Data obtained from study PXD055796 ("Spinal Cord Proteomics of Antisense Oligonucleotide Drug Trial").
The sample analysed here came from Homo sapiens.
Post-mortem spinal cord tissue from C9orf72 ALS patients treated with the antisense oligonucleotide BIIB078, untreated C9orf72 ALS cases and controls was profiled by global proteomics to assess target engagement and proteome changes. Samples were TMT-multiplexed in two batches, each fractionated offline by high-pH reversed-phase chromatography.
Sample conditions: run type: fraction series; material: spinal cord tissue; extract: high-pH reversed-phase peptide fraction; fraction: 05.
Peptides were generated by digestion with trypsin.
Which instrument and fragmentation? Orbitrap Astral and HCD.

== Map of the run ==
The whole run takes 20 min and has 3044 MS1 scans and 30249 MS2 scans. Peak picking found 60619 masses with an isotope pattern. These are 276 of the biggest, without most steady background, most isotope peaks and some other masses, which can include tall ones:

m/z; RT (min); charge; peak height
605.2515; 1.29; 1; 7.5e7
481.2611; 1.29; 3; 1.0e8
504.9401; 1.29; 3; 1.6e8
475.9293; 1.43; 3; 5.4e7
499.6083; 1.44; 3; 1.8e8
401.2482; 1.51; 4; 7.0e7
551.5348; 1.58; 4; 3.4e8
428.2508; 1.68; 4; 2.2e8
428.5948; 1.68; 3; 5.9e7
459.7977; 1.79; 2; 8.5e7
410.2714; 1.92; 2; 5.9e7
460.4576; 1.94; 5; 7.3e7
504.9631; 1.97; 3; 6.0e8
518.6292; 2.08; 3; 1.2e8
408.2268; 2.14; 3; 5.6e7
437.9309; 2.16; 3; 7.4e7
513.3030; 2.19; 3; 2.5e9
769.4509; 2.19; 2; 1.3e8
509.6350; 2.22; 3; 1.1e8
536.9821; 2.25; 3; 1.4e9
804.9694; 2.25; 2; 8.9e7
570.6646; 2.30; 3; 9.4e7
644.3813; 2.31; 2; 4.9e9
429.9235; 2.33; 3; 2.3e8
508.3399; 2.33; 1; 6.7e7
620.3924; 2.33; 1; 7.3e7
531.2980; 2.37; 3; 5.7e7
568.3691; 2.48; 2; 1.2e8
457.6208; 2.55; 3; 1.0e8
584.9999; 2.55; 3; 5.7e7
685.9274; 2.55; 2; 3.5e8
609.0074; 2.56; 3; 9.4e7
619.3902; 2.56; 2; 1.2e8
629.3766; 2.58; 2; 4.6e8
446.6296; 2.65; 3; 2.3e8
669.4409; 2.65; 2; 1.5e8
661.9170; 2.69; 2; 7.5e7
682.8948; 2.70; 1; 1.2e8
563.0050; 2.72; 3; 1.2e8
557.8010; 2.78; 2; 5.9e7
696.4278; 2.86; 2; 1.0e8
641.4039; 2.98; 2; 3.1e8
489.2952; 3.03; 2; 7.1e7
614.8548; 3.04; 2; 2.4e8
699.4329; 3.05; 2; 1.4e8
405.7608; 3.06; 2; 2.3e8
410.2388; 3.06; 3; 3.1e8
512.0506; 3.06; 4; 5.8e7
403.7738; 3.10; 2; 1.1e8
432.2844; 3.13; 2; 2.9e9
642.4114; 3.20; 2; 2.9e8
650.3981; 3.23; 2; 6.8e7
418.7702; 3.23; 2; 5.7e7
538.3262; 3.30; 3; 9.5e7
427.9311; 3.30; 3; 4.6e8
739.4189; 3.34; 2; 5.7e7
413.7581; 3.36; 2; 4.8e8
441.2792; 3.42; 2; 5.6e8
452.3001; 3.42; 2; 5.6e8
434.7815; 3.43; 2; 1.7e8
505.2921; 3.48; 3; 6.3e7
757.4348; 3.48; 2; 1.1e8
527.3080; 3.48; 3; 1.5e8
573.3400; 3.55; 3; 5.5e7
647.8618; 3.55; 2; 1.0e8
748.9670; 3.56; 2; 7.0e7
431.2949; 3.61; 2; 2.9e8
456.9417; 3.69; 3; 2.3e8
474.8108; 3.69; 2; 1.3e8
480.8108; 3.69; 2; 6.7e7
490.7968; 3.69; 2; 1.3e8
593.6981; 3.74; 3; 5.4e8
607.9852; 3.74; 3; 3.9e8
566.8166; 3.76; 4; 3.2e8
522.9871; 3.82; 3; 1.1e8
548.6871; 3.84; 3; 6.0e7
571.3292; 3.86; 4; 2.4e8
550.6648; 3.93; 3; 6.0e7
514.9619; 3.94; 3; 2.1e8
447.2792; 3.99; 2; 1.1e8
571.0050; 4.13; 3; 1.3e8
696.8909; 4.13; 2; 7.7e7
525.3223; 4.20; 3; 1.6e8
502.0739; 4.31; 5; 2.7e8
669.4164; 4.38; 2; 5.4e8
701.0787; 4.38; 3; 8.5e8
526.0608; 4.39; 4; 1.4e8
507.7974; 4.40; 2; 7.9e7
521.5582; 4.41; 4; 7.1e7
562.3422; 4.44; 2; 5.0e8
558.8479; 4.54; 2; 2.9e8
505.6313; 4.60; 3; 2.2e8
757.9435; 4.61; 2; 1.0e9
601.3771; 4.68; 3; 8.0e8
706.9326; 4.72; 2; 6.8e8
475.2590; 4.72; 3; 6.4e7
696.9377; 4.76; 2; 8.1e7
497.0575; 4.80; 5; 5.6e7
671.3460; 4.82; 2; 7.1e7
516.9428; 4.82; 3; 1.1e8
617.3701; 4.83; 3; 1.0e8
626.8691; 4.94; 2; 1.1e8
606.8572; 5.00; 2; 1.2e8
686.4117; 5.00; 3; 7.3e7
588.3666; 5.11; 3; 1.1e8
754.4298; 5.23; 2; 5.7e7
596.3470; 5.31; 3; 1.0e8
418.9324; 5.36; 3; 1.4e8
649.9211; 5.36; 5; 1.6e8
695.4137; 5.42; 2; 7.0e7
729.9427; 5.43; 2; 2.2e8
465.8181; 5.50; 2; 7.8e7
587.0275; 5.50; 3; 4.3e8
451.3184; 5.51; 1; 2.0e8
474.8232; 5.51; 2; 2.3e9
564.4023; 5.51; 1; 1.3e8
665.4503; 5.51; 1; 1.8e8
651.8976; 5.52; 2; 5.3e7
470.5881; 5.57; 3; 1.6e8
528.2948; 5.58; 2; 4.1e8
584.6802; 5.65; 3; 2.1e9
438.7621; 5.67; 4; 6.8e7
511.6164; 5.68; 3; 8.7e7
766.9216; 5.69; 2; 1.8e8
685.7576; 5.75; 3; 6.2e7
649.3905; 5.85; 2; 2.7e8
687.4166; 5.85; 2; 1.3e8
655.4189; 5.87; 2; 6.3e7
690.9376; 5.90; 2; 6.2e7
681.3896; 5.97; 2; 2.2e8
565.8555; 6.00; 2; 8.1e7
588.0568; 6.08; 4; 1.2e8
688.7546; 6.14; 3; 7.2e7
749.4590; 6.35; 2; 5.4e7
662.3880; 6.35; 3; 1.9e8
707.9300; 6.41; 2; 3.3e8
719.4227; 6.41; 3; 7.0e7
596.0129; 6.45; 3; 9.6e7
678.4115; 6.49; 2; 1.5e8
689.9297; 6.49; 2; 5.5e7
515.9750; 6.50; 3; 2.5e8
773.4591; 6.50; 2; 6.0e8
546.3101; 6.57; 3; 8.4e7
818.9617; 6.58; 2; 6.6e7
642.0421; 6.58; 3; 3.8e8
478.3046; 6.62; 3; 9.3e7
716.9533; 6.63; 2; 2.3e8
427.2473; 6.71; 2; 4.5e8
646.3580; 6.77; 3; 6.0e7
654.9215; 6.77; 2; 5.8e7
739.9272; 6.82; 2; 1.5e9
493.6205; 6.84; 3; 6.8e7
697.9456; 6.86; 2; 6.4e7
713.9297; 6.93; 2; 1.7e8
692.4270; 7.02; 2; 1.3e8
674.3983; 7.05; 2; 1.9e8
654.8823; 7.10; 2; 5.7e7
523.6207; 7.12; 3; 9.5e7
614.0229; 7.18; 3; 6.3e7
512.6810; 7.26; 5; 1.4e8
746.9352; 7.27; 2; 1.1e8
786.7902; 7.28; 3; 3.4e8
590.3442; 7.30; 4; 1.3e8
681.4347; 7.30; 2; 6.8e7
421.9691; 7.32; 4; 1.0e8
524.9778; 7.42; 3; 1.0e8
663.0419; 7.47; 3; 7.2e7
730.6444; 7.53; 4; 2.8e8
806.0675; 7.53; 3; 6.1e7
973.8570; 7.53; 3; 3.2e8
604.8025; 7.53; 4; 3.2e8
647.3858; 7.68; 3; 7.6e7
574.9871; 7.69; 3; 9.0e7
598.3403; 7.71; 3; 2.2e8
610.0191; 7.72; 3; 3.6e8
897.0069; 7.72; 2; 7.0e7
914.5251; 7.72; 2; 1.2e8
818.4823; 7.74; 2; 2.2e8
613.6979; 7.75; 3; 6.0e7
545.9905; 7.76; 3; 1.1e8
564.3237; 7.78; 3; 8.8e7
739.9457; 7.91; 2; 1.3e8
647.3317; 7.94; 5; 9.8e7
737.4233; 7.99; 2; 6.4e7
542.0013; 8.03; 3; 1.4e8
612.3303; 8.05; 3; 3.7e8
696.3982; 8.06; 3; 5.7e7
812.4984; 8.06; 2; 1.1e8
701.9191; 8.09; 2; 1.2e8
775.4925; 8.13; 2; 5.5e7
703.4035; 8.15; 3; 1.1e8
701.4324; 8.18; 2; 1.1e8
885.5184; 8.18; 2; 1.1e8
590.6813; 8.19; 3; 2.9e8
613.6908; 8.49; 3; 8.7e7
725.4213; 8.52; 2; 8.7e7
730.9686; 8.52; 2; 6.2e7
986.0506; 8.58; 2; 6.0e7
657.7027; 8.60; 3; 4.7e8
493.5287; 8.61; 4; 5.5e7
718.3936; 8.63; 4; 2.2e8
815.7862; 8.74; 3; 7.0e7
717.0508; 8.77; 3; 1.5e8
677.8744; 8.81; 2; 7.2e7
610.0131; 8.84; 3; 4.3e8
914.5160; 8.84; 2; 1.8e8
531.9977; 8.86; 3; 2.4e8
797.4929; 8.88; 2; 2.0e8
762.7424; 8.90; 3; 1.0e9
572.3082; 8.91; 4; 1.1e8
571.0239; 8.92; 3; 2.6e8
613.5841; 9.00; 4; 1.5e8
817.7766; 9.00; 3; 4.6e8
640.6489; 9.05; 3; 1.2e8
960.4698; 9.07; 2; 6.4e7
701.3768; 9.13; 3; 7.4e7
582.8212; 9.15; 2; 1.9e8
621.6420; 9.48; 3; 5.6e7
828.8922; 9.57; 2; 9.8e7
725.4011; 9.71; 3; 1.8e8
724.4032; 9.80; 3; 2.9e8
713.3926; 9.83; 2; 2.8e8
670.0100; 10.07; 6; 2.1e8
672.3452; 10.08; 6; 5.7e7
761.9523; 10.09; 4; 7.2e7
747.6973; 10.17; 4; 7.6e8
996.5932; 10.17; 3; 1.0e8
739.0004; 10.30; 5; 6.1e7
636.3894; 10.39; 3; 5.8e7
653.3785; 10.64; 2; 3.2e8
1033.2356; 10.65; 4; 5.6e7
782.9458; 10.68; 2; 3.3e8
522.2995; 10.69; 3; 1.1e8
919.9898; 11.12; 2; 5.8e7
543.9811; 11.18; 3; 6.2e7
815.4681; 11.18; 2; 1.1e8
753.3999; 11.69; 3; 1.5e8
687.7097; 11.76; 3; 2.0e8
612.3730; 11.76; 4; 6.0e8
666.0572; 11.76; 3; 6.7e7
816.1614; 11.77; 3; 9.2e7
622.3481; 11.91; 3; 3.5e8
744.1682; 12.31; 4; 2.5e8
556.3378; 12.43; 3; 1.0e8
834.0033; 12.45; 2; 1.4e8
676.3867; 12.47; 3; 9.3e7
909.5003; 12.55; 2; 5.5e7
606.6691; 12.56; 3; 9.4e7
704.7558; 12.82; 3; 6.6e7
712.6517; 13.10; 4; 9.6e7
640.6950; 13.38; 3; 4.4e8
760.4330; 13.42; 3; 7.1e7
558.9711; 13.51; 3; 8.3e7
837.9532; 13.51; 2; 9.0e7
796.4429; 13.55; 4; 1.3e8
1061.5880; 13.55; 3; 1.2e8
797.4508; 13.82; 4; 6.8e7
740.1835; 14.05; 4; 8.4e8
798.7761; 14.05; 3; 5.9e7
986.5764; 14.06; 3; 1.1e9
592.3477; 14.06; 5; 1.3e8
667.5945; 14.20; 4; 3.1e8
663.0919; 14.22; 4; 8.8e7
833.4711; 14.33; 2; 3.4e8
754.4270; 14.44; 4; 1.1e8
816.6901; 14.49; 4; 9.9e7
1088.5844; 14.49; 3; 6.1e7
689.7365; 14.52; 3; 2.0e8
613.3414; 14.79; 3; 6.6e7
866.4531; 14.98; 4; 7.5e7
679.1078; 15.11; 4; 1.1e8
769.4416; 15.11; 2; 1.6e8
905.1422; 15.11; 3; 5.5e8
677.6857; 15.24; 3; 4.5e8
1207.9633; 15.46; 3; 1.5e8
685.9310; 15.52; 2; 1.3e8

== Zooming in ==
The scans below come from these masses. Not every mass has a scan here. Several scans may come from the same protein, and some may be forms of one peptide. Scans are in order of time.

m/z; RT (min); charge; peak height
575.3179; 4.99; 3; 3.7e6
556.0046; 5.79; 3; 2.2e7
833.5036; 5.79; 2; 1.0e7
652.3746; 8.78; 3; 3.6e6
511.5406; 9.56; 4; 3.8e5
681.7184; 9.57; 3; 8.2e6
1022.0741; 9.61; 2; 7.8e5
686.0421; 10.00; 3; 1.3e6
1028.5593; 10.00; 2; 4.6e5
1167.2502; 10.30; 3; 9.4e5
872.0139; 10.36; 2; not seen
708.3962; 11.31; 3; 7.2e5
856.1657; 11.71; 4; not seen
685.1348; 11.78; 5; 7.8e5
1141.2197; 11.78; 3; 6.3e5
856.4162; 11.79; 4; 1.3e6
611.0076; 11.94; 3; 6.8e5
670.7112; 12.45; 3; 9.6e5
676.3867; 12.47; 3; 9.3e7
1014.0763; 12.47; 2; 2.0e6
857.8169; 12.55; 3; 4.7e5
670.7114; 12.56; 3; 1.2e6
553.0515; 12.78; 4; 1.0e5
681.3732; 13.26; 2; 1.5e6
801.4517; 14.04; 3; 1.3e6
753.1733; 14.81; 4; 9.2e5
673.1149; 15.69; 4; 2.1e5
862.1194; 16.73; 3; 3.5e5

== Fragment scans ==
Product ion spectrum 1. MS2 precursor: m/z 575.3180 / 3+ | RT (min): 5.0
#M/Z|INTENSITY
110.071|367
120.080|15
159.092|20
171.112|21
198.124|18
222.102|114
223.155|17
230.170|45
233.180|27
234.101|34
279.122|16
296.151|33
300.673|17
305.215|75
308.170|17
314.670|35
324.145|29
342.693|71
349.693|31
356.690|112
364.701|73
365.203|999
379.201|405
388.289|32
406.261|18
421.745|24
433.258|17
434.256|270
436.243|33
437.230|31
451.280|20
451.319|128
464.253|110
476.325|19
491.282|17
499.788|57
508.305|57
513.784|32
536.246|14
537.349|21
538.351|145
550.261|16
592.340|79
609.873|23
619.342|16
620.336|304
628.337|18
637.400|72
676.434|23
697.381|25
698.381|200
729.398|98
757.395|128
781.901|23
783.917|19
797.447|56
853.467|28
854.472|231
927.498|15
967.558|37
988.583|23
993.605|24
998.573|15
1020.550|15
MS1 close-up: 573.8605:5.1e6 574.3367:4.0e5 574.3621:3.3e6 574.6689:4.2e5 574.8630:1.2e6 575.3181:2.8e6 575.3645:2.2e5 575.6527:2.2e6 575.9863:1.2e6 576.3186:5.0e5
Fragment ions: 110.071 is imm. H; 159.092 is imm. W; 171.112 is int. IG; 296.151 is int. WH-CO; 305.215 is intact tag; 308.170 is int. HIG; 324.145 is int. WH; 349.693 is y3++; 379.201 is b3++; 406.261 is a1; 434.256 is b1; 437.230 is int. WHI; 451.319 is y1; 464.253 is b5++; 513.784 is b6++; 538.351 is y2; 592.340 is a2; 620.336 is b2; 698.381 is y3; 729.398 is a3; 757.395 is b3; 797.447 is y4; 854.472 is y5; 927.498 is b5; 967.558 is y6
Plausible peptides: {"(+304.21)-EWHIGVC(+57.02)SK(+304.21)": "firm, 99%"}
Source protein: Butyrophilin subfamily 3 member A1 (BTN3A1, O00481) (or a close relative)

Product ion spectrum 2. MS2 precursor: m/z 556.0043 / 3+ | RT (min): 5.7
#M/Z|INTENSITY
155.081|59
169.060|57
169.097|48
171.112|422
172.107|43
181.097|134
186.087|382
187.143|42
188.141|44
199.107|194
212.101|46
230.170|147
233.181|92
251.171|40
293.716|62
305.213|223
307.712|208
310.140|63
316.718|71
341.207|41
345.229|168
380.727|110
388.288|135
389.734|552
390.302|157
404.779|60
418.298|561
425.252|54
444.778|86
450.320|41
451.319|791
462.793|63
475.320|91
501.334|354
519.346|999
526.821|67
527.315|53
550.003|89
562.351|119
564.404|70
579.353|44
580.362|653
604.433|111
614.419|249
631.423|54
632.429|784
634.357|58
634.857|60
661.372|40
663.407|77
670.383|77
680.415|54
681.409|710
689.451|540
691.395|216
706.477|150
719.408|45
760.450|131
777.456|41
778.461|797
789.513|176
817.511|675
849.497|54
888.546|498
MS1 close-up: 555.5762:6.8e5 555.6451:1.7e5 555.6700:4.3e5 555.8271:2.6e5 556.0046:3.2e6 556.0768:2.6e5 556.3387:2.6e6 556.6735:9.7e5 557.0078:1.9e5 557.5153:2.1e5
Fragment ions: 169.097 is int. AP; 171.112 is int. IG; 181.097 is int. PT-H2O; 186.087 is int. GQ; 199.107 is int. PT; 305.213 is intact tag; 341.207 is y3++; 380.727 is y4-H2O++; 389.734 is y4++; 390.302 is a1; 418.298 is b1; 425.252 is y5++; 451.319 is y1; 501.334 is b2-H2O; 519.346 is b2; 550.003 is precursor-H2O+++; 562.351 is y2-H2O; 580.362 is y2; 604.433 is a3; 614.419 is b3-H2O; 632.429 is b3; 681.409 is y3; 689.451 is b4; 760.450 is y4-H2O; 778.461 is y4; 789.513 is a5; 817.511 is b5; 849.497 is y5; 888.546 is b6
Plausible peptides: {"(+304.21)-ITIGQAPTEK(+304.21)": "firm, 99%"}
Source protein: C-1-tetrahydrofolate synthase, cytoplasmic (MTHFD1, P11586)

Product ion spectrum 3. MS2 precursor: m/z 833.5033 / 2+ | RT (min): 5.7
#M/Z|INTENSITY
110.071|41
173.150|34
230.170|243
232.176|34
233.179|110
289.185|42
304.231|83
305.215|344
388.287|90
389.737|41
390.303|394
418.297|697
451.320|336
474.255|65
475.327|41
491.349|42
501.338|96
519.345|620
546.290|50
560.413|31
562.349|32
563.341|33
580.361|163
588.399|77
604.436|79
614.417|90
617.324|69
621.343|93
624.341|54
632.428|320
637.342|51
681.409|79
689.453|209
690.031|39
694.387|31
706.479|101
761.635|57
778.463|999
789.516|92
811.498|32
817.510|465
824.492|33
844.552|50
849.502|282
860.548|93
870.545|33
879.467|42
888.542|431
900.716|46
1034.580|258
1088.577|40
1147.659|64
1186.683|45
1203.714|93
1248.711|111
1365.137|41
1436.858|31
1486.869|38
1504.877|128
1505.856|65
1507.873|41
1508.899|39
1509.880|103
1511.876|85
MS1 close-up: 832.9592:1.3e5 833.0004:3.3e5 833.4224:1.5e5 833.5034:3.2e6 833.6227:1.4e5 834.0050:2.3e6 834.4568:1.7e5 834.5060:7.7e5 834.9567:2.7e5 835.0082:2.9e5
The same neutral mass as scan 2, at another charge and at about the same time. Shared peaks include that scan's b4, b5, b6, y1, y2, y3, y4 and y5.
Fragment ions: 305.215 is intact tag; 390.303 is a1; 418.297 is b1; 451.320 is y1; 491.349 is a2; 501.338 is b2-H2O; 519.345 is b2; 562.349 is y2-H2O; 580.361 is y2; 604.436 is a3; 614.417 is b3-H2O; 632.428 is b3; 681.409 is y3; 689.453 is b4; 778.463 is y4; 789.516 is a5; 817.510 is b5; 824.492 is precursor-H2O++; 849.502 is y5; 860.548 is a6; 888.542 is b6; 1034.580 is y7; 1147.659 is y8; 1248.711 is y9
Plausible peptides: {"(+304.21)-ITIGQAPTEK(+304.21)": "firm, 99%"}
Source protein: C-1-tetrahydrofolate synthase, cytoplasmic (MTHFD1, P11586)

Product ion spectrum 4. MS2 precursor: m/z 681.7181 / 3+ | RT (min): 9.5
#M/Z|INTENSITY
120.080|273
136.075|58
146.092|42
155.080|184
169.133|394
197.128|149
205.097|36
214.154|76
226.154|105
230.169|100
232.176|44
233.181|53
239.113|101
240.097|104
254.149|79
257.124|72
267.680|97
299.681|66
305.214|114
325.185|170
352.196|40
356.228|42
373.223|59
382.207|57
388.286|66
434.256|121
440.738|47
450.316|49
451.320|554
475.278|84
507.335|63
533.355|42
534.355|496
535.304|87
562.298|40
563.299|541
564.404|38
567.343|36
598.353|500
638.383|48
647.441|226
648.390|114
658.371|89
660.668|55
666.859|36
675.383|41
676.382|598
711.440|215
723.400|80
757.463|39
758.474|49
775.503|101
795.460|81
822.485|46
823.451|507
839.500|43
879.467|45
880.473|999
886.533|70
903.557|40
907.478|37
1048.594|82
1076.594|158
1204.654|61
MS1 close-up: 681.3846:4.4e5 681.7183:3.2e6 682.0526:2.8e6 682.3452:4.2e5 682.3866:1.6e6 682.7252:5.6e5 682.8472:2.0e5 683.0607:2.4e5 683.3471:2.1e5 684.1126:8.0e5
Fragment ions: 120.080 is imm. F; 155.080 is int. GP; 169.133 is int. PV-CO; 197.128 is int. PV; 205.097 is int. FG; 254.149 is int. GPV; 257.124 is int. QQ; 267.680 is y2-CH4SO++; 299.681 is y2++; 305.214 is intact tag; 325.185 is int. PVQ; 382.207 is int. GPVQ; 434.256 is b1; 451.320 is y1; 534.355 is y2-CH4SO; 535.304 is a2; 563.299 is b2; 598.353 is y2; 647.441 is y3-CH4SO; 648.390 is a3; 658.371 is b3-H2O; 676.382 is b3; 711.440 is y3; 775.503 is y4-CH4SO; 795.460 is a4; 823.451 is b4; 839.500 is y4; 880.473 is b5; 903.557 is y5-CH4SO; 1048.594 is a7; 1076.594 is b7; 1204.654 is b8
Plausible peptides: {"(+304.21)-EEIFGPVQQIM(+15.99)K(+304.21)": "firm, 99%"}
Source protein: Aldehyde dehydrogenase 1A1 (ALDH1A1, P00352)

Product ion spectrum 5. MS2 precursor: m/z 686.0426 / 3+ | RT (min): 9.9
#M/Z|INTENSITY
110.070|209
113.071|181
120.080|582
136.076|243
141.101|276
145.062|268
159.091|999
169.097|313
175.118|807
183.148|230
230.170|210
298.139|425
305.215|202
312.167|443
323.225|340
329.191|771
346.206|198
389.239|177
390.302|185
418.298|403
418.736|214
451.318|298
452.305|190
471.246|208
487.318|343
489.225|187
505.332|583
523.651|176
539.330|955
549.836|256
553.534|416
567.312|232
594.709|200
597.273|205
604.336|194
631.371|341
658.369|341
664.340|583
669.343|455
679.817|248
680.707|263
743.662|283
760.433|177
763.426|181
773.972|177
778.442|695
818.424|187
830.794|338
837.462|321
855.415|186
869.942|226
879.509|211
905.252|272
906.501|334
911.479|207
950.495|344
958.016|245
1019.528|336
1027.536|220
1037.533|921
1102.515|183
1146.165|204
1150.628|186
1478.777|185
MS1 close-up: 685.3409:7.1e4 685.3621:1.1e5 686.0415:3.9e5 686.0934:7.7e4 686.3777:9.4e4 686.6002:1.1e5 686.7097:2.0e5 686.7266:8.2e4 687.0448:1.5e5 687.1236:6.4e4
Fragment ions: 141.101 is int. PA-CO; 145.062 is int. GS; 159.091 is imm. W; 169.097 is int. PA; 175.118 is y1; 298.139 is int. PAE; 305.215 is intact tag; 312.167 is y3-NH3; 329.191 is y3; 390.302 is a1; 418.298 is b1; 418.736 is y8++; 487.318 is b2-H2O; 505.332 is b2; 539.330 is y5; 760.433 is b4-H2O; 778.442 is b4; 906.501 is b5; 1019.528 is y11-H2O; 1037.533 is y11; 1150.628 is y12
Plausible peptides: {"(+304.21)-LSWSQLGGSPAEPIPGR": "firm, 99%"}
Source protein: Basal cell adhesion molecule (BCAM, P50895)

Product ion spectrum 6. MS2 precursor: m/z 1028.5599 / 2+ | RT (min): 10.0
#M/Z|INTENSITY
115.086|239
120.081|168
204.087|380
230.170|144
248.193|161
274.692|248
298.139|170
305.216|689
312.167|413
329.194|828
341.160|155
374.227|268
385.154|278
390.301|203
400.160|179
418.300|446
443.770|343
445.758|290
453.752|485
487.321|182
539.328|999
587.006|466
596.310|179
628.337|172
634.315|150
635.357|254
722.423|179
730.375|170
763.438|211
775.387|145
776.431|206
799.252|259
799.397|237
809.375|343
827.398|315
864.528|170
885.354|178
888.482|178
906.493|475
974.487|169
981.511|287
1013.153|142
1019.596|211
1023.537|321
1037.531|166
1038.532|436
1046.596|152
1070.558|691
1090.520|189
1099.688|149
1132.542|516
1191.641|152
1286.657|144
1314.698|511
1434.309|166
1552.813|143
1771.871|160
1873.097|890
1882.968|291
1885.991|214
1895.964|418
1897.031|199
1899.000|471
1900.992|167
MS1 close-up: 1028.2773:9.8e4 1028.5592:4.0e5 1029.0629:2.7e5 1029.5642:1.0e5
The same neutral mass as scan 5, at another charge and at about the same time. The peaks in common include scan 5's b1, b5, y3, y5 and y11.
Fragment ions: 298.139 is int. PAE; 305.216 is intact tag; 312.167 is y3-NH3; 329.194 is y3; 390.301 is a1; 418.300 is b1; 487.321 is b2-H2O; 539.328 is y5; 888.482 is b5-H2O; 906.493 is b5; 1019.596 is b6; 1037.531 is y11
Plausible peptides: {"(+304.21)-LSWSQLGGSPAEPIPGR": "good, 90%"}
Source protein: Basal cell adhesion molecule (BCAM, P50895)

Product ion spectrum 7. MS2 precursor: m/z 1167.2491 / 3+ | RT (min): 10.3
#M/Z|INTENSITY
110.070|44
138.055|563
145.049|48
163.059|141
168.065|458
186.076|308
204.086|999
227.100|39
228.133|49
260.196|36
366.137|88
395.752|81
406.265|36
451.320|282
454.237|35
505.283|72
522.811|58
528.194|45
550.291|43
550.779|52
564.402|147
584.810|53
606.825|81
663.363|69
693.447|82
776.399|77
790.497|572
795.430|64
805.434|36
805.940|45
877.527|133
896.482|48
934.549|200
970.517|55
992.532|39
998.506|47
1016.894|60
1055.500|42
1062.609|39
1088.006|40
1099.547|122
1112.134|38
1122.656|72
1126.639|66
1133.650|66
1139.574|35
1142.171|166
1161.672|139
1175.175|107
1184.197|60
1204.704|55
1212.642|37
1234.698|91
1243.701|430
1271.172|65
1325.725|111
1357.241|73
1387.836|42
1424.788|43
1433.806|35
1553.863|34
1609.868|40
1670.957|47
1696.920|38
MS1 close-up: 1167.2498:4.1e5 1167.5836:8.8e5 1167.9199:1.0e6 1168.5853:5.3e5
Fragment ions: 138.055 is HexNAc fragment oxonium; 168.065 is HexNAc-2H2O oxonium; 186.076 is HexNAc-H2O oxonium; 204.086 is HexNAc oxonium; 227.100 is int. PE; 228.133 is int. VQ; 366.137 is HexHexNAc oxonium; 395.752 is y4++; 406.265 is b1; 451.320 is y1; 522.811 is y7-H2O++; 528.194 is Hex2HexNAc oxonium; 564.402 is y2; 693.447 is y3; 790.497 is y4; 795.430 is b4; 877.527 is y5; 896.482 is b5; 934.549 is y6; 992.532 is b6-NH3; 1062.609 is y7; 1122.656 is b7; 1142.171 is Y0++; 1161.672 is y8; 1204.704 is b8-NH3; 1243.701 is Y1++; 1387.836 is y10
Plausible peptides: {"(+304.21)-TQN(+1216.42)FTLLVQGSPELK(+304.21)": "good, 90%"}
Source protein: Basal cell adhesion molecule (BCAM, P50895)

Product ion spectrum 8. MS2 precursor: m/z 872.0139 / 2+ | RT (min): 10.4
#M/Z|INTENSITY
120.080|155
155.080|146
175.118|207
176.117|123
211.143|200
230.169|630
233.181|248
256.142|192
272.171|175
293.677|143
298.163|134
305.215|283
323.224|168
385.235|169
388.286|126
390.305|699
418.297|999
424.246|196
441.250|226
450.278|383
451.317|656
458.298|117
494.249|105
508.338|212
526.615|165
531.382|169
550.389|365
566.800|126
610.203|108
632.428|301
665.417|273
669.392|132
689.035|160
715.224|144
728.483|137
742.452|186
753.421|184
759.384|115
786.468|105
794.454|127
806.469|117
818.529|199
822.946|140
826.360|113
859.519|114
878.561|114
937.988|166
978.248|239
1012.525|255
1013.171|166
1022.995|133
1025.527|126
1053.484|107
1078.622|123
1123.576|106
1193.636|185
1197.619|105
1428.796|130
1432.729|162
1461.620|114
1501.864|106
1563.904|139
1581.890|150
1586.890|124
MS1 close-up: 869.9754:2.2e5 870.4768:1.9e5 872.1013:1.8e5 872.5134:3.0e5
Fragment ions: 305.215 is intact tag; 390.305 is a1; 418.297 is b1; 451.317 is y1; 531.382 is b2; 550.389 is y2; 632.428 is b3; 665.417 is y3; 794.454 is y4; 818.529 is b5; 1012.525 is y6; 1078.622 is b7; 1193.636 is b8
Plausible peptides: {"(+304.21)-IITVSMEDVK(+304.21)": "firm, 99%"}
Source protein: RNA cytosine C(5)-methyltransferase NSUN2 (NSUN2, Q08J23)

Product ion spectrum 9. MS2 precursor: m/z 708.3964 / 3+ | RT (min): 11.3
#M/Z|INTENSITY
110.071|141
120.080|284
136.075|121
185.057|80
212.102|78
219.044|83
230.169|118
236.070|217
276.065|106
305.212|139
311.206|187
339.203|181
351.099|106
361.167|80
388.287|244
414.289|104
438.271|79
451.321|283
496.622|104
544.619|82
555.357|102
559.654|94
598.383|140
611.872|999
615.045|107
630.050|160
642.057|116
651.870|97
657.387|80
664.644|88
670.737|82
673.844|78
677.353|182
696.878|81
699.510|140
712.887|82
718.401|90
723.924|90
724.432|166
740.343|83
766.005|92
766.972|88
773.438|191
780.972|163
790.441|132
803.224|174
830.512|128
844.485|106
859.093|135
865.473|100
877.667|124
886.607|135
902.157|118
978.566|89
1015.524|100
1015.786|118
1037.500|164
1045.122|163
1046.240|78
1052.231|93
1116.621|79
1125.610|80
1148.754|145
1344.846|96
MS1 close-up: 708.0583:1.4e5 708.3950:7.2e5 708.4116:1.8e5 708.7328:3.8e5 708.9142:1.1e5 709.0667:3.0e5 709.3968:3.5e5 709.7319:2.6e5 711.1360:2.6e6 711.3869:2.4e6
Fragment ions: 236.070 is y2; 305.212 is intact tag; 339.203 is int. PGAI; 351.099 is y3; 438.271 is int. PGAIV; 611.872 is b5++; 677.353 is b3; 723.924 is y11++; 724.432 is b8++; 780.972 is b9++; 790.441 is b4; 830.512 is b10++
Plausible peptides: {"(+304.21)-GEWIK(+304.21)PGAIVIDC(+57.02)G": "firm, 99%"}
Source protein: C-1-tetrahydrofolate synthase, cytoplasmic (MTHFD1, P11586)

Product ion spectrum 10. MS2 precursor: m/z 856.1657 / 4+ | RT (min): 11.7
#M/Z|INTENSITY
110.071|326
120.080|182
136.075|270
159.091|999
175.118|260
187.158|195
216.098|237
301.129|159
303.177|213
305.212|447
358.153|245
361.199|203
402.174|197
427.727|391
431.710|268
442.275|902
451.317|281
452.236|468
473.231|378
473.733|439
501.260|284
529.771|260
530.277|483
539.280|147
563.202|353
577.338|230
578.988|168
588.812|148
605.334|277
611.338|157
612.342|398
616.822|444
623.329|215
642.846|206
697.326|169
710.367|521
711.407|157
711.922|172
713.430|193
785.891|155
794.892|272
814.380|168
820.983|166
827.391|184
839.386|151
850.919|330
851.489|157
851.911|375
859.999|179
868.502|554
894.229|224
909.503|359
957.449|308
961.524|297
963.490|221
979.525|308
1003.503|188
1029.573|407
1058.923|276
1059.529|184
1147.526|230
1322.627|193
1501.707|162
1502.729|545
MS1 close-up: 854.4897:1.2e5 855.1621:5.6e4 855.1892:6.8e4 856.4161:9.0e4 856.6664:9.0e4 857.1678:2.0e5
Fragment ions: 110.071 is imm. H; 136.075 is imm. Y; 159.091 is imm. W; 175.118 is y1; 303.177 is b2++; 305.212 is intact tag; 361.199 is y2; 402.174 is int. TWN; 431.710 is b4++; 442.275 is b1; 473.231 is b5-H2O++; 473.733 is b5-H2O++ iso1; 529.771 is b6-H2O++; 577.338 is a2; 605.334 is b2; 611.338 is y4; 616.822 is b8++; 851.911 is precursor-NH3++++; 909.503 is y7; 1501.707 is y12
Plausible peptides: {"(+304.21)-HYPC(+57.02)TLVGTWNTWYGEQDQAVHLWR": "good, 90%"}
Source protein: Protein NipSnap homolog 2 (NIPSNAP2, O75323)

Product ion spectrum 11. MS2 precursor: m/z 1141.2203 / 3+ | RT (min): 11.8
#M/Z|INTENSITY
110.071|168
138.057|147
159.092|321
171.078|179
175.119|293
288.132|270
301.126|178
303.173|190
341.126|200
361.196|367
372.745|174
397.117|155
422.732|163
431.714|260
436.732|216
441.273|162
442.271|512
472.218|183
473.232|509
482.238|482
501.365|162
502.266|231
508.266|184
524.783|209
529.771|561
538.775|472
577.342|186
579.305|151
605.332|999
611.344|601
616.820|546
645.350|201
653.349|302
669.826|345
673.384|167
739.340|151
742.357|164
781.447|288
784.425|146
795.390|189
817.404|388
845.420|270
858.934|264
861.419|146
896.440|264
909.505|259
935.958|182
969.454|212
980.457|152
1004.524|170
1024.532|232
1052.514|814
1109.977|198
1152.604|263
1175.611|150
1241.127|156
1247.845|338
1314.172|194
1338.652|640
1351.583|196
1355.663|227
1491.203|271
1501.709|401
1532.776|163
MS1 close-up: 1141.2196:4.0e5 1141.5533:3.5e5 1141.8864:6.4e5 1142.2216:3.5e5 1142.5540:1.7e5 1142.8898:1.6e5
The same neutral mass as scan 10, at another charge and at about the same time. Shared peaks include scan 10's b2++, b4++, b8++, y1, y2, y4, y7 and y12.
Fragment ions: 110.071 is imm. H; 159.092 is imm. W; 175.119 is y1; 288.132 is int. TW; 303.173 is b2++; 361.196 is y2; 431.714 is b4++; 442.271 is b1; 472.218 is int. PC(+57.02)TL; 473.232 is b5-H2O++; 482.238 is b5++; 529.771 is b6-H2O++; 538.775 is b6++; 577.342 is a2; 579.305 is b7-H2O++; 605.332 is b2; 611.344 is y4; 616.820 is b8++; 669.826 is y11++; 742.357 is y12-H2O++; 781.447 is y6; 817.404 is b11++; 858.934 is b12-H2O++; 909.505 is y7; 1024.532 is y8; 1152.604 is y9; 1175.611 is b7; 1338.652 is y11; 1501.709 is y12
Plausible peptides: {"(+304.21)-HYPC(+57.02)TLVGTWNTWYGEQDQAVHLWR": "firm, 99%"}
Source protein: Protein NipSnap homolog 2 (NIPSNAP2, O75323)

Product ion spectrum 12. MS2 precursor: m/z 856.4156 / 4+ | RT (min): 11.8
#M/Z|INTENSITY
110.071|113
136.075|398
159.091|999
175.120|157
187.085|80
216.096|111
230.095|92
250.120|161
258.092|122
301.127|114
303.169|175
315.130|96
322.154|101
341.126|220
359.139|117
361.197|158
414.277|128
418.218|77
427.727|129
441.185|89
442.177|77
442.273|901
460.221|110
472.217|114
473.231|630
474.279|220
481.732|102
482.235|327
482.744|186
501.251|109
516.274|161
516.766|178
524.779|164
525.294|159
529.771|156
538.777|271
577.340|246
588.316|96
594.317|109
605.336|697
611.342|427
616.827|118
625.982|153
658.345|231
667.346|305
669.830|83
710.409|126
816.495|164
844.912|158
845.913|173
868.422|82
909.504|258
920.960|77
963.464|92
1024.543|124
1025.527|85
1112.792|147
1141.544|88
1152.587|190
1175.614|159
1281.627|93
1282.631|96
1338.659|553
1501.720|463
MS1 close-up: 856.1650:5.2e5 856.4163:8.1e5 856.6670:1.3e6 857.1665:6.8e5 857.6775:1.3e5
Fragment ions: 110.071 is imm. H; 136.075 is imm. Y; 159.091 is imm. W; 175.120 is y1; 216.096 is int. NT; 230.095 is int. PC(+57.02)-CO; 258.092 is int. PC(+57.02); 301.127 is int. WN; 303.169 is b2++; 315.130 is int. GEQ; 341.126 is int. PC(+57.02)T-H2O; 359.139 is int. PC(+57.02)T; 361.197 is y2; 414.277 is a1; 442.273 is b1; 473.231 is b5-H2O++; 474.279 is y3; 482.235 is b5++; 501.251 is y12+++; 529.771 is b6-H2O++; 538.777 is b6++; 577.340 is a2; 588.316 is b7++; 594.317 is y4-NH3; 605.336 is b2; 611.342 is y4; 616.827 is b8++; 658.345 is b9-H2O++; 667.346 is b9++; 669.830 is y11++; 710.409 is y5; 909.504 is y7; 963.464 is b5; 1024.543 is y8; 1152.587 is y9; 1175.614 is b7; 1281.627 is y10; 1282.631 is y10 iso1; 1338.659 is y11; 1501.720 is y12
Plausible peptides: {"(+304.21)-HYPC(+57.02)TLVGTWNTWYGEQDQAVHLWR via the M+1 peak": "good, 85%", "(+304.21)-HYPC(+57.02)TLVGTWN(+0.98)TWYGEQDQAVHLWR": "speculative, 15%"}
Either deamidation, or the instrument picked a heavier isotope.
Source protein: Protein NipSnap homolog 2 (NIPSNAP2, O75323)

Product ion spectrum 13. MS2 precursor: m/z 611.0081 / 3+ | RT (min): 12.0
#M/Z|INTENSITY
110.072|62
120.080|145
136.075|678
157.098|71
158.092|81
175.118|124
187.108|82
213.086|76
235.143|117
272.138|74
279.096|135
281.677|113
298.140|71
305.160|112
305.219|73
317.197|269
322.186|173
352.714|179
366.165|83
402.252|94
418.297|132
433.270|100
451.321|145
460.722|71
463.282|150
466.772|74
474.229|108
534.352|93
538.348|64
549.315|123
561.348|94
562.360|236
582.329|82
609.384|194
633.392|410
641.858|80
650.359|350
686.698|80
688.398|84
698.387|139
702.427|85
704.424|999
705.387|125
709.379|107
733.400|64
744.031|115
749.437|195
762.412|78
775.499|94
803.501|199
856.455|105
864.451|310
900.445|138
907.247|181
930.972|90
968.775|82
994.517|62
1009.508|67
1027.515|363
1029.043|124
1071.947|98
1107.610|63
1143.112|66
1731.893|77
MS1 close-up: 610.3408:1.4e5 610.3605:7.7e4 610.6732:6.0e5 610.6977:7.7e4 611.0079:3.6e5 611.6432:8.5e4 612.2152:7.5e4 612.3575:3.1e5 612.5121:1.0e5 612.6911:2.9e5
Fragment ions: 120.080 is imm. F; 136.075 is imm. Y; 158.092 is y1-NH3; 175.118 is y1; 279.096 is int. YD; 305.160 is y2-NH3; 322.186 is y2; 463.282 is b2; 534.352 is a3; 549.315 is y4; 562.360 is b3; 633.392 is b4; 650.359 is y5; 704.424 is b5; 749.437 is y6; 775.499 is a6; 803.501 is b6; 864.451 is y7; 1009.508 is y8-H2O; 1027.515 is y8
Plausible peptides: {"(+304.21)-GTVAAVYDVTLNFR via the M+1 peak": "firm, 99%"}
Source protein: 1-acyl-sn-glycerol-3-phosphate acyltransferase gamma (AGPAT3, Q9NRZ7)

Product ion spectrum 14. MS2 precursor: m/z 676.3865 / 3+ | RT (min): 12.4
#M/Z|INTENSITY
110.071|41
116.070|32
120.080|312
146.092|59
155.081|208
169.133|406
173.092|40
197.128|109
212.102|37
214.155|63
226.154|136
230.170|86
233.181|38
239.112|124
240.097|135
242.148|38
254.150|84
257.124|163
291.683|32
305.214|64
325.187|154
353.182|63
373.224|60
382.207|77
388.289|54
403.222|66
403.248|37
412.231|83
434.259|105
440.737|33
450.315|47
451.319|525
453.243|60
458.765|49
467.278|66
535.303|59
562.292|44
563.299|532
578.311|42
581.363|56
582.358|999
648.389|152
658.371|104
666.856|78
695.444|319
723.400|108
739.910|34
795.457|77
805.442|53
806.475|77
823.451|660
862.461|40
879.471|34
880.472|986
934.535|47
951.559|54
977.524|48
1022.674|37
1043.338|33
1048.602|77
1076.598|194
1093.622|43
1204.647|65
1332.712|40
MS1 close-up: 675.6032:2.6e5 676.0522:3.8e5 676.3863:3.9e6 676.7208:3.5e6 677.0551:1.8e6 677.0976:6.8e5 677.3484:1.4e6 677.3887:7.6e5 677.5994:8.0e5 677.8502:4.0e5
Against scan 4, the neutral mass is about 15.99 Da lighter. The peaks in common include scan 4's b1, b2, b4, b5, b7, b8 and y1. Moved by the same mass, divided by the ion's charge: that scan's y2 to 582.358, y2++ to 291.683, y3 to 695.444.
Fragment ions: 120.080 is imm. F; 155.081 is int. GP; 169.133 is int. PV-CO; 197.128 is int. PV; 214.155 is int. QI-CO; 242.148 is int. QI; 254.150 is int. GPV; 257.124 is int. QQ; 291.683 is y2++; 305.214 is intact tag; 325.187 is int. PVQ; 382.207 is int. GPVQ; 434.259 is b1; 451.319 is y1; 453.243 is int. PVQQ; 535.303 is a2; 563.299 is b2; 582.358 is y2; 648.389 is a3; 658.371 is b3-H2O; 695.444 is y3; 795.457 is a4; 805.442 is b4-H2O; 806.475 is y4-NH3; 823.451 is b4; 862.461 is b5-H2O; 880.472 is b5; 934.535 is y5-NH3; 951.559 is y5; 977.524 is b6; 1048.602 is a7; 1076.598 is b7; 1204.647 is b8; 1332.712 is b9
Plausible peptides: {"(+304.21)-EEIFGPVQQIMK(+304.21)": "firm, 99%"}
Source protein: Aldehyde dehydrogenase 1A1 (ALDH1A1, P00352)

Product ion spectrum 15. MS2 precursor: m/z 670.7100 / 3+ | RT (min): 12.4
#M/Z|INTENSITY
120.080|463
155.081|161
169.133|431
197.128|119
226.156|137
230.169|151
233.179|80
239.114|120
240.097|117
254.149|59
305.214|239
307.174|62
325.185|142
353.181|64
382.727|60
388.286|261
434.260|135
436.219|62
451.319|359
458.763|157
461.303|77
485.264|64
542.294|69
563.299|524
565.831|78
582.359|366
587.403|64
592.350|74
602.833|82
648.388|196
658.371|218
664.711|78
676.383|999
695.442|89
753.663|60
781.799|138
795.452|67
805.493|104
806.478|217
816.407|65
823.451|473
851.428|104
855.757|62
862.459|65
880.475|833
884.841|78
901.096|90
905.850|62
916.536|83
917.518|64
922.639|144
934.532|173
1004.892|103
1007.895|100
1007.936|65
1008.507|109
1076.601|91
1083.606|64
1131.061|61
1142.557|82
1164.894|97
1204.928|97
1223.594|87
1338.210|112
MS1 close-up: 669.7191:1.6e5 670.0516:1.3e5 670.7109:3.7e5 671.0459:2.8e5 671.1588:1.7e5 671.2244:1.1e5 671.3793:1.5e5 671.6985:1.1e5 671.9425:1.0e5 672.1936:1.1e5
Fragment ions: 120.080 is imm. F; 155.081 is int. GP; 169.133 is int. PV-CO; 197.128 is int. PV; 240.097 is int. Q(-17.03)Q; 254.149 is int. GPV; 305.214 is intact tag; 353.181 is int. Q(-17.03)QI; 434.260 is b1; 436.219 is int. PVQ(-17.03)Q; 451.319 is y1; 563.299 is b2; 565.831 is y7++; 582.359 is y2; 648.388 is a3; 658.371 is b3-H2O; 664.711 is precursor-H2O+++; 676.383 is b3; 695.442 is y3; 795.452 is a4; 805.493 is y4-H2O; 806.478 is y4-NH3; 823.451 is b4; 862.459 is b5-H2O; 880.475 is b5; 934.532 is y5; 1076.601 is b7
Plausible peptides: {"(+304.21)-EEIFGPVQ(-17.03)QIMK(+304.21)": "tentative, 45%", "(+304.21)-EEIFGPVQQ(-17.03)IMK(+304.21)": "speculative, 25%"}
The peaks do not settle the modification site.
Source protein: Aldehyde dehydrogenase 1A1 (ALDH1A1, P00352), if the peptide is right

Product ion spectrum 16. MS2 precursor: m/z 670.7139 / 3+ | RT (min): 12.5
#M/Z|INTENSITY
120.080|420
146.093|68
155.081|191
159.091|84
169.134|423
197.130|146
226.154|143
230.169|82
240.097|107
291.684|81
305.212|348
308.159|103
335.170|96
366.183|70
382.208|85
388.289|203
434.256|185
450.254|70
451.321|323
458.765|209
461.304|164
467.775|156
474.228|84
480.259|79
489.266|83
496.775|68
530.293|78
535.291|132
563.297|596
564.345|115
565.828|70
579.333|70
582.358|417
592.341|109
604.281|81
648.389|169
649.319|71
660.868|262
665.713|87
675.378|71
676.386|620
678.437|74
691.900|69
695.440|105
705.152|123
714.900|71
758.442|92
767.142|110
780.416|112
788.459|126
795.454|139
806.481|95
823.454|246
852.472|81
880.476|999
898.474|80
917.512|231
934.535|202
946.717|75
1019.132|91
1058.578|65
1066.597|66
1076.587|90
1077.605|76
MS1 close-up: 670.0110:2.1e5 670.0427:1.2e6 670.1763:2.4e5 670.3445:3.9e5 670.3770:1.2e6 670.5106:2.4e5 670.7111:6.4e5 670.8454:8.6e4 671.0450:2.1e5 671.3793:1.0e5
Against scan 14, the neutral mass is about 17.02 Da lighter. The peaks in common include scan 14's b2, b4, b5, b7, y1, y2, y2++ and y3. Moved by the same mass: scan 14's y5 to 934.535.
Fragment ions: 120.080 is imm. F; 155.081 is int. GP; 169.134 is int. PV-CO; 197.130 is int. PV; 240.097 is int. QQ(-17.03); 291.684 is y2++; 305.212 is intact tag; 382.208 is int. GPVQ; 434.256 is b1; 451.321 is y1; 467.775 is y5++; 563.297 is b2; 565.828 is y7++; 582.358 is y2; 648.389 is a3; 676.386 is b3; 695.440 is y3; 780.416 is y11-NH3++; 795.454 is a4; 806.481 is y4; 823.454 is b4; 852.472 is a5; 880.476 is b5; 917.512 is y5-NH3; 934.535 is y5; 1058.578 is b7-H2O; 1076.587 is b7
Plausible peptides: {"(+304.21)-EEIFGPVQQ(-17.03)IMK(+304.21)": "tentative, 55%", "(+304.21)-EEIFGPVQ(-17.03)QIMK(+304.21)": "speculative, 20%"}
The peaks do not settle the modification site.
Source protein: Aldehyde dehydrogenase 1A1 (ALDH1A1, P00352), if the peptide is right

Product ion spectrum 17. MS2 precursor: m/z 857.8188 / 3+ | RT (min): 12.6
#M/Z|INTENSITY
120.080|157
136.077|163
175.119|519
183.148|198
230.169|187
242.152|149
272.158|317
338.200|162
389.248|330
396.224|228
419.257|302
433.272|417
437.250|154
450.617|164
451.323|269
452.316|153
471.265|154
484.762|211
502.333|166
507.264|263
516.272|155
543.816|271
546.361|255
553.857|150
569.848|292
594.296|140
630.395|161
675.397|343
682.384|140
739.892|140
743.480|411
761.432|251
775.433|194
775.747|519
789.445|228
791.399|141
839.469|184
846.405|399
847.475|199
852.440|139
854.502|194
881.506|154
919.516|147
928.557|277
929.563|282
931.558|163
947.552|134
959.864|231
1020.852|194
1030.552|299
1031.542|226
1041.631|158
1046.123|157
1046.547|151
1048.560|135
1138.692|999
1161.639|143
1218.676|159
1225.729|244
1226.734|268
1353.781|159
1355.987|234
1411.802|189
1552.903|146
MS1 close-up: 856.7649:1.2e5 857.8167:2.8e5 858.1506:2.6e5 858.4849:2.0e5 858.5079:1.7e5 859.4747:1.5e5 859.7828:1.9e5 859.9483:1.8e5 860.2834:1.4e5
Fragment ions: 175.119 is y1; 242.152 is int. QI; 272.158 is int. TLG; 389.248 is y3; 396.224 is int. PLGQ; 433.272 is b1; 502.333 is y4; 546.361 is b2; 569.848 is y10++; 630.395 is y5; 675.397 is b3; 743.480 is y6; 789.445 is b4; 854.502 is y7-NH3; 928.557 is y8; 929.563 is y8 iso1; 1030.552 is b7-H2O; 1031.542 is b7-NH3; 1041.631 is y9; 1048.560 is b7; 1138.692 is y10; 1161.639 is b8; 1218.676 is b9; 1225.729 is y11; 1226.734 is y11 iso1; 1353.781 is y12
Plausible peptides: {"(+304.21)-QLENGTTLGQSPLGQIQLTIR": "firm, 99%"}
Source protein: Extended synaptotagmin-2 (ESYT2, A0FGR8)

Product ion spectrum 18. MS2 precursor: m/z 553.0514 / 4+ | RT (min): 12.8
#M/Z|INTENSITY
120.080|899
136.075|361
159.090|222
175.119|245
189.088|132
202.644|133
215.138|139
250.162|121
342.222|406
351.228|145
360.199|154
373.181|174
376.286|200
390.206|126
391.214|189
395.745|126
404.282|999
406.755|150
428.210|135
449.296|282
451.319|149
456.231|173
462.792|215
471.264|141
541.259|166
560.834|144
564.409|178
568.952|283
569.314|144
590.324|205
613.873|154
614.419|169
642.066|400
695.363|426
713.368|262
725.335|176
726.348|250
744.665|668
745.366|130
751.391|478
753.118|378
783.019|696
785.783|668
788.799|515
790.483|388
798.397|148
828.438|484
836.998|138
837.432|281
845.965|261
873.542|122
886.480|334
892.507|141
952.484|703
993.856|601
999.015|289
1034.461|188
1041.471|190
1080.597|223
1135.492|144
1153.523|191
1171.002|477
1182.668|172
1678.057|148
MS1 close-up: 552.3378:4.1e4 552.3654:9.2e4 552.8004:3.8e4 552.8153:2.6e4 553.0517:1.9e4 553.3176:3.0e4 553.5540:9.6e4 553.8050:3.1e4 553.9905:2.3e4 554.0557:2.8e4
Fragment ions: 175.119 is y1; 373.181 is y3-NH3; 376.286 is a1; 390.206 is y3; 404.282 is b1; 471.264 is y4-H2O; 590.324 is y5; 614.419 is b3; 745.366 is y13-H2O++; 1034.461 is y9-H2O; 1153.523 is y10
Plausible peptides: {"(+304.21)-VPLSQLLTSEDMTVSQR via the M+1 peak": "fair, 75%"}
Source protein: Extended synaptotagmin-2 (ESYT2, A0FGR8), if the peptide is right

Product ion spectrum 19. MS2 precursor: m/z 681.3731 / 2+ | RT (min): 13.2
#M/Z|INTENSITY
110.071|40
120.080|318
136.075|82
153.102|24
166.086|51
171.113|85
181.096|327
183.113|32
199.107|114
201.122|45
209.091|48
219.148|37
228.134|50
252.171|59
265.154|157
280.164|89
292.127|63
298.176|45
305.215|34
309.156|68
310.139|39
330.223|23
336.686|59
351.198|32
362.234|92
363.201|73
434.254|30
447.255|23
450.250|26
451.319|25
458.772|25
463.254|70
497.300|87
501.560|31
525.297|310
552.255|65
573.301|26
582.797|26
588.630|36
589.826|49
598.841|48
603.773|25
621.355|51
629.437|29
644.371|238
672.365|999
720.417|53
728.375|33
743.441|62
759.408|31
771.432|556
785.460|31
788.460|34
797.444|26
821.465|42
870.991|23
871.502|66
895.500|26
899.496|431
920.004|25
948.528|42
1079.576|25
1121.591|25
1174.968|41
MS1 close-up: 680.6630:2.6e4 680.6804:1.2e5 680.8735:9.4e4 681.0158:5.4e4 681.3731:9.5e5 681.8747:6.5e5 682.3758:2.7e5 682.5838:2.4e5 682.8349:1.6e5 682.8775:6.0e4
Fragment ions: 120.080 is imm. F; 136.075 is imm. Y; 166.086 is y1; 171.113 is int. PT-CO; 181.096 is int. PT-H2O; 183.113 is int. TV-H2O; 199.107 is int. PT; 201.122 is int. TV; 228.134 is int. VQ; 265.154 is y2; 280.164 is int. PTV-H2O; 298.176 is int. PTV; 305.215 is intact tag; 362.234 is b1; 463.254 is y4; 497.300 is a2; 525.297 is b2; 573.301 is y5-H2O; 644.371 is a3; 672.365 is b3; 743.441 is a4; 771.432 is b4; 871.502 is a5; 899.496 is b5; 1079.576 is b7-H2O
Plausible peptides: {"(+304.21)-GYFVQPTVF": "firm, 99%"}
Source protein: Aldehyde dehydrogenase 1A1 (ALDH1A1, P00352)

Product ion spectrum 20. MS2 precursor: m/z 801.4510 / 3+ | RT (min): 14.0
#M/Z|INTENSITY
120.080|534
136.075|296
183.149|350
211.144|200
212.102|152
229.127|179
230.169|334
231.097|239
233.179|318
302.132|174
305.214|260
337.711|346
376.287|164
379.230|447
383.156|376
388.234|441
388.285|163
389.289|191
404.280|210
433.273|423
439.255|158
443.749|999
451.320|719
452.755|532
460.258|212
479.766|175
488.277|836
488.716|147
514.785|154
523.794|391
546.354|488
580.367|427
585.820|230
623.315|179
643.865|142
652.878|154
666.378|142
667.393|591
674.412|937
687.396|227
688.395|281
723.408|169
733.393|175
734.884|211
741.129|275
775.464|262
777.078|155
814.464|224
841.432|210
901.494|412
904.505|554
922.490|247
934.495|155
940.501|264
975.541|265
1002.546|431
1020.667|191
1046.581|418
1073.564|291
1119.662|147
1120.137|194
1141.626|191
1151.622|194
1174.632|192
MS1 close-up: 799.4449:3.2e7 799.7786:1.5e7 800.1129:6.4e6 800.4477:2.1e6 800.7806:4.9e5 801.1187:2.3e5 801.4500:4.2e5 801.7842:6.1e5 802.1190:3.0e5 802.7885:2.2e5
Fragment ions: 120.080 is imm. F; 302.132 is int. TEA; 305.214 is intact tag; 433.273 is b1; 451.320 is y1; 546.354 is b2; 580.367 is y2; 667.393 is y3; 674.412 is b3; 775.464 is b4; 814.464 is y4; 901.494 is y5; 904.505 is b5; 975.541 is b6; 1002.546 is y6; 1046.581 is b7; 1174.632 is b8
Plausible peptides: {"(+304.21)-QIQTEAAQLLTSFSEK(+304.21)": "firm, 99%"}
Source protein: Regulator of microtubule dynamics protein 1 (RMDN1, Q96DB5)

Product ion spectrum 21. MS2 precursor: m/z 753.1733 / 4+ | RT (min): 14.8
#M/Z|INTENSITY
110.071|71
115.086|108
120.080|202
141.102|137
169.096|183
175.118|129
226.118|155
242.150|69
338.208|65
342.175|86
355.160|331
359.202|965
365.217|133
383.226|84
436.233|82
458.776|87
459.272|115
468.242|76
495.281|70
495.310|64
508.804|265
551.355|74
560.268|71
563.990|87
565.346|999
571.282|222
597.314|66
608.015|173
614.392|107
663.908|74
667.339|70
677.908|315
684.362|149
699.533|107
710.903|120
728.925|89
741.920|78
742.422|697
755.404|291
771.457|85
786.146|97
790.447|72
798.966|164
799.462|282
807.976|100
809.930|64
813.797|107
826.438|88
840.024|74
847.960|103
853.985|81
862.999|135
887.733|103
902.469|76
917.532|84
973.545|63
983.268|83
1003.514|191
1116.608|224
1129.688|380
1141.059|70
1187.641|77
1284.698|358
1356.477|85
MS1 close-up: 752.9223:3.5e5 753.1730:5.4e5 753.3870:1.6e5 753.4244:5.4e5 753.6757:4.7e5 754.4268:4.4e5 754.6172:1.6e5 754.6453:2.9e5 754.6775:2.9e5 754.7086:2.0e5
Fragment ions: 120.080 is imm. F; 141.102 is int. PA-CO; 169.096 is int. PA; 175.118 is y1; 226.118 is int. PQ; 242.150 is int. LQ; 338.208 is b3++; 342.175 is y3-NH3; 355.160 is int. PQE; 359.202 is y3; 383.226 is int. PALT; 459.272 is b5++; 468.242 is int. LPQE; 508.804 is b6++; 565.346 is b7++; 571.282 is y5; 667.339 is y6-NH3; 677.908 is b9++; 684.362 is y6; 742.422 is b10++; 755.404 is y7; 771.457 is b4-NH3; 790.447 is b11-NH3++; 798.966 is b11++; 799.462 is b11++ iso1; 853.985 is b12-H2O++; 862.999 is b12++; 902.469 is y8; 917.532 is b5; 1003.514 is y9; 1116.608 is y10; 1129.688 is b7; 1187.641 is y11; 1284.698 is y12
Plausible peptides: {"(+304.21)-RVDIEVLPQELQPALTFALPDPSR via the M+1 peak": "firm, 99%"}
Source protein: MAP kinase-activating death domain protein (MADD, Q8WXG6)

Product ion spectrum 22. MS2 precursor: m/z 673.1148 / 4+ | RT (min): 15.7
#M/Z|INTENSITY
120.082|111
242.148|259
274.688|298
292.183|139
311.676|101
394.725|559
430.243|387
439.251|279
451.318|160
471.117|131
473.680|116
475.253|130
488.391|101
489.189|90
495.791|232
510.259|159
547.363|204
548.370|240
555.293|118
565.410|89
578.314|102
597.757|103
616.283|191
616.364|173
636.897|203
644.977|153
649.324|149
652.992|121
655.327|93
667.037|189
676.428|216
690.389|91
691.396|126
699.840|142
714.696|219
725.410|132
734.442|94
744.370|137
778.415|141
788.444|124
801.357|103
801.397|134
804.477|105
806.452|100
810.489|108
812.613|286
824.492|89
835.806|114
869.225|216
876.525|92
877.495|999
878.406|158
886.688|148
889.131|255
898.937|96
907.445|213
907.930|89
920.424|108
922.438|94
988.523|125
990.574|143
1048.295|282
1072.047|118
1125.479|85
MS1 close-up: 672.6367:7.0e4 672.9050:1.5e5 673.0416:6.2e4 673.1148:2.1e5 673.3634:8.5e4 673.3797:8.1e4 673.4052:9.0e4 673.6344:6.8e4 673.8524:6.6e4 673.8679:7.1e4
Fragment ions: no assignments
Plausible peptides: no confident match

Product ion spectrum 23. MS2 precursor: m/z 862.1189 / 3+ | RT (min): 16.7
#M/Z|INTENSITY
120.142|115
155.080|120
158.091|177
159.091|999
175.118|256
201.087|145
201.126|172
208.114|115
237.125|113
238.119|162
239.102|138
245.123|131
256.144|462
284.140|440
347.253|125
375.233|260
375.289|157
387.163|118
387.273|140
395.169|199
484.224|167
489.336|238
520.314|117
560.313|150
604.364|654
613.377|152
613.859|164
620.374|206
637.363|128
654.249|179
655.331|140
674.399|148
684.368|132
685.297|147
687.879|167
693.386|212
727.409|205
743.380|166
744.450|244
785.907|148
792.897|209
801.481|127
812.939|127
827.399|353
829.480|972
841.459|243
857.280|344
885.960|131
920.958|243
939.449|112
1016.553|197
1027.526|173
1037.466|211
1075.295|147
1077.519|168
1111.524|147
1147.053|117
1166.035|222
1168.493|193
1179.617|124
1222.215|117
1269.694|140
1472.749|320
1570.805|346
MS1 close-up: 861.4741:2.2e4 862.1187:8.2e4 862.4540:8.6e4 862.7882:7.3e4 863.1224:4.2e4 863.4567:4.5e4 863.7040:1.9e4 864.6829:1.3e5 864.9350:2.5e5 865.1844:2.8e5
Fragment ions: 158.091 is y1-NH3; 159.091 is imm. W; 175.118 is y1; 245.123 is y2-NH3; 375.233 is y3; 489.336 is b2; 560.313 is y5; 604.364 is b3; 727.409 is y7-NH3; 744.450 is y7; 801.481 is a5; 829.480 is b5; 1472.749 is y14
Plausible peptides: {"(+304.21)-ALDPQWPWAEEAAAALANLSR": "good, 90%"}
Source protein: Protein HGH1 homolog (HGH1, Q9BTY7)

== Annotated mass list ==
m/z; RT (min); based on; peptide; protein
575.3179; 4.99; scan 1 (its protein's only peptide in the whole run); (+304.21)-EWHIGVC(+57.02)SK(+304.21); BTN3A1 (or a close relative) (rests on one peptide)
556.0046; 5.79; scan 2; (+304.21)-ITIGQAPTEK(+304.21); MTHFD1
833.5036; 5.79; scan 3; (+304.21)-ITIGQAPTEK(+304.21); MTHFD1
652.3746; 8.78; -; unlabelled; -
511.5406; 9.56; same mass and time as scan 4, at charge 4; (+304.21)-EEIFGPVQQIM(+15.99)K(+304.21); ALDH1A1
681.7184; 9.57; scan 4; (+304.21)-EEIFGPVQQIM(+15.99)K(+304.21); ALDH1A1
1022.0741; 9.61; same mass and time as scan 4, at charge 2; (+304.21)-EEIFGPVQQIM(+15.99)K(+304.21); ALDH1A1
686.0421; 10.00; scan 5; (+304.21)-LSWSQLGGSPAEPIPGR; BCAM
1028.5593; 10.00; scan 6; (+304.21)-LSWSQLGGSPAEPIPGR; BCAM
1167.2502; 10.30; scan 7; (+304.21)-TQN(+1216.42)FTLLVQGSPELK(+304.21); BCAM
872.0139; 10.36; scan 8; (+304.21)-IITVSMEDVK(+304.21); NSUN2
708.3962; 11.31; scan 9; (+304.21)-GEWIK(+304.21)PGAIVIDC(+57.02)G; MTHFD1
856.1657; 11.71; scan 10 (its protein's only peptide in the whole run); (+304.21)-HYPC(+57.02)TLVGTWNTWYGEQDQAVHLWR; NIPSNAP2 (rests on one peptide)
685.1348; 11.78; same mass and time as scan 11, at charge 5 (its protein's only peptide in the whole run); (+304.21)-HYPC(+57.02)TLVGTWNTWYGEQDQAVHLWR; NIPSNAP2 (rests on one peptide)
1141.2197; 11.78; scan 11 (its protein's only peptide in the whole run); (+304.21)-HYPC(+57.02)TLVGTWNTWYGEQDQAVHLWR; NIPSNAP2 (rests on one peptide)
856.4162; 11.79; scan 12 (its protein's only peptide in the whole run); (+304.21)-HYPC(+57.02)TLVGTWNTWYGEQDQAVHLWR via the M+1 peak; NIPSNAP2 (rests on one peptide)
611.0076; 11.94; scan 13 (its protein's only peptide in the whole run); (+304.21)-GTVAAVYDVTLNFR via the M+1 peak; AGPAT3 (rests on one peptide)
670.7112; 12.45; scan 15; (+304.21)-EEIFGPVQ(-17.03)QIMK(+304.21) (only a guess); ALDH1A1, if the peptide is right
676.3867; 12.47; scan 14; (+304.21)-EEIFGPVQQIMK(+304.21); ALDH1A1
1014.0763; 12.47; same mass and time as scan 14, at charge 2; (+304.21)-EEIFGPVQQIMK(+304.21); ALDH1A1
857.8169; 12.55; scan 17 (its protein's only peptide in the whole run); (+304.21)-QLENGTTLGQSPLGQIQLTIR; ESYT2 (rests on one peptide)
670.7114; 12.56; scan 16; (+304.21)-EEIFGPVQQ(-17.03)IMK(+304.21) (uncertain); ALDH1A1, if the peptide is right
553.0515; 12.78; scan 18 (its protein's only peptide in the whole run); (+304.21)-VPLSQLLTSEDMTVSQR via the M+1 peak (uncertain); ESYT2, if the peptide is right (rests on one peptide)
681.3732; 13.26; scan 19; (+304.21)-GYFVQPTVF; ALDH1A1
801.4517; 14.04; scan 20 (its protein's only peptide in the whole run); (+304.21)-QIQTEAAQLLTSFSEK(+304.21); RMDN1 (rests on one peptide)
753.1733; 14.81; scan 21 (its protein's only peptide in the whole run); (+304.21)-RVDIEVLPQELQPALTFALPDPSR via the M+1 peak; MADD (rests on one peptide)
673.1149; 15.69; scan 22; unlabelled; -
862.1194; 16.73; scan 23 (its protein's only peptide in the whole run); (+304.21)-ALDPQWPWAEEAAAALANLSR; HGH1 (rests on one peptide)

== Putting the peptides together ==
- Scans 2, 3 and 9: 2 peptides of C-1-tetrahydrofolate synthase, cytoplasmic (MTHFD1, P11586). These scans cover residues 224-237 and 544-553 of its 935 residues.
- Scans 4, 14 and 19: 2 peptides of Aldehyde dehydrogenase 1A1 (ALDH1A1, P00352). These scans cover residues 379-387 and 399-410 of its 501 residues. Scans 15 and 16 may belong here too.
- Scans 5, 6 and 7: 2 peptides of Basal cell adhesion molecule (BCAM, P50895). These scans cover residues 437-451 and 483-499 of its 628 residues.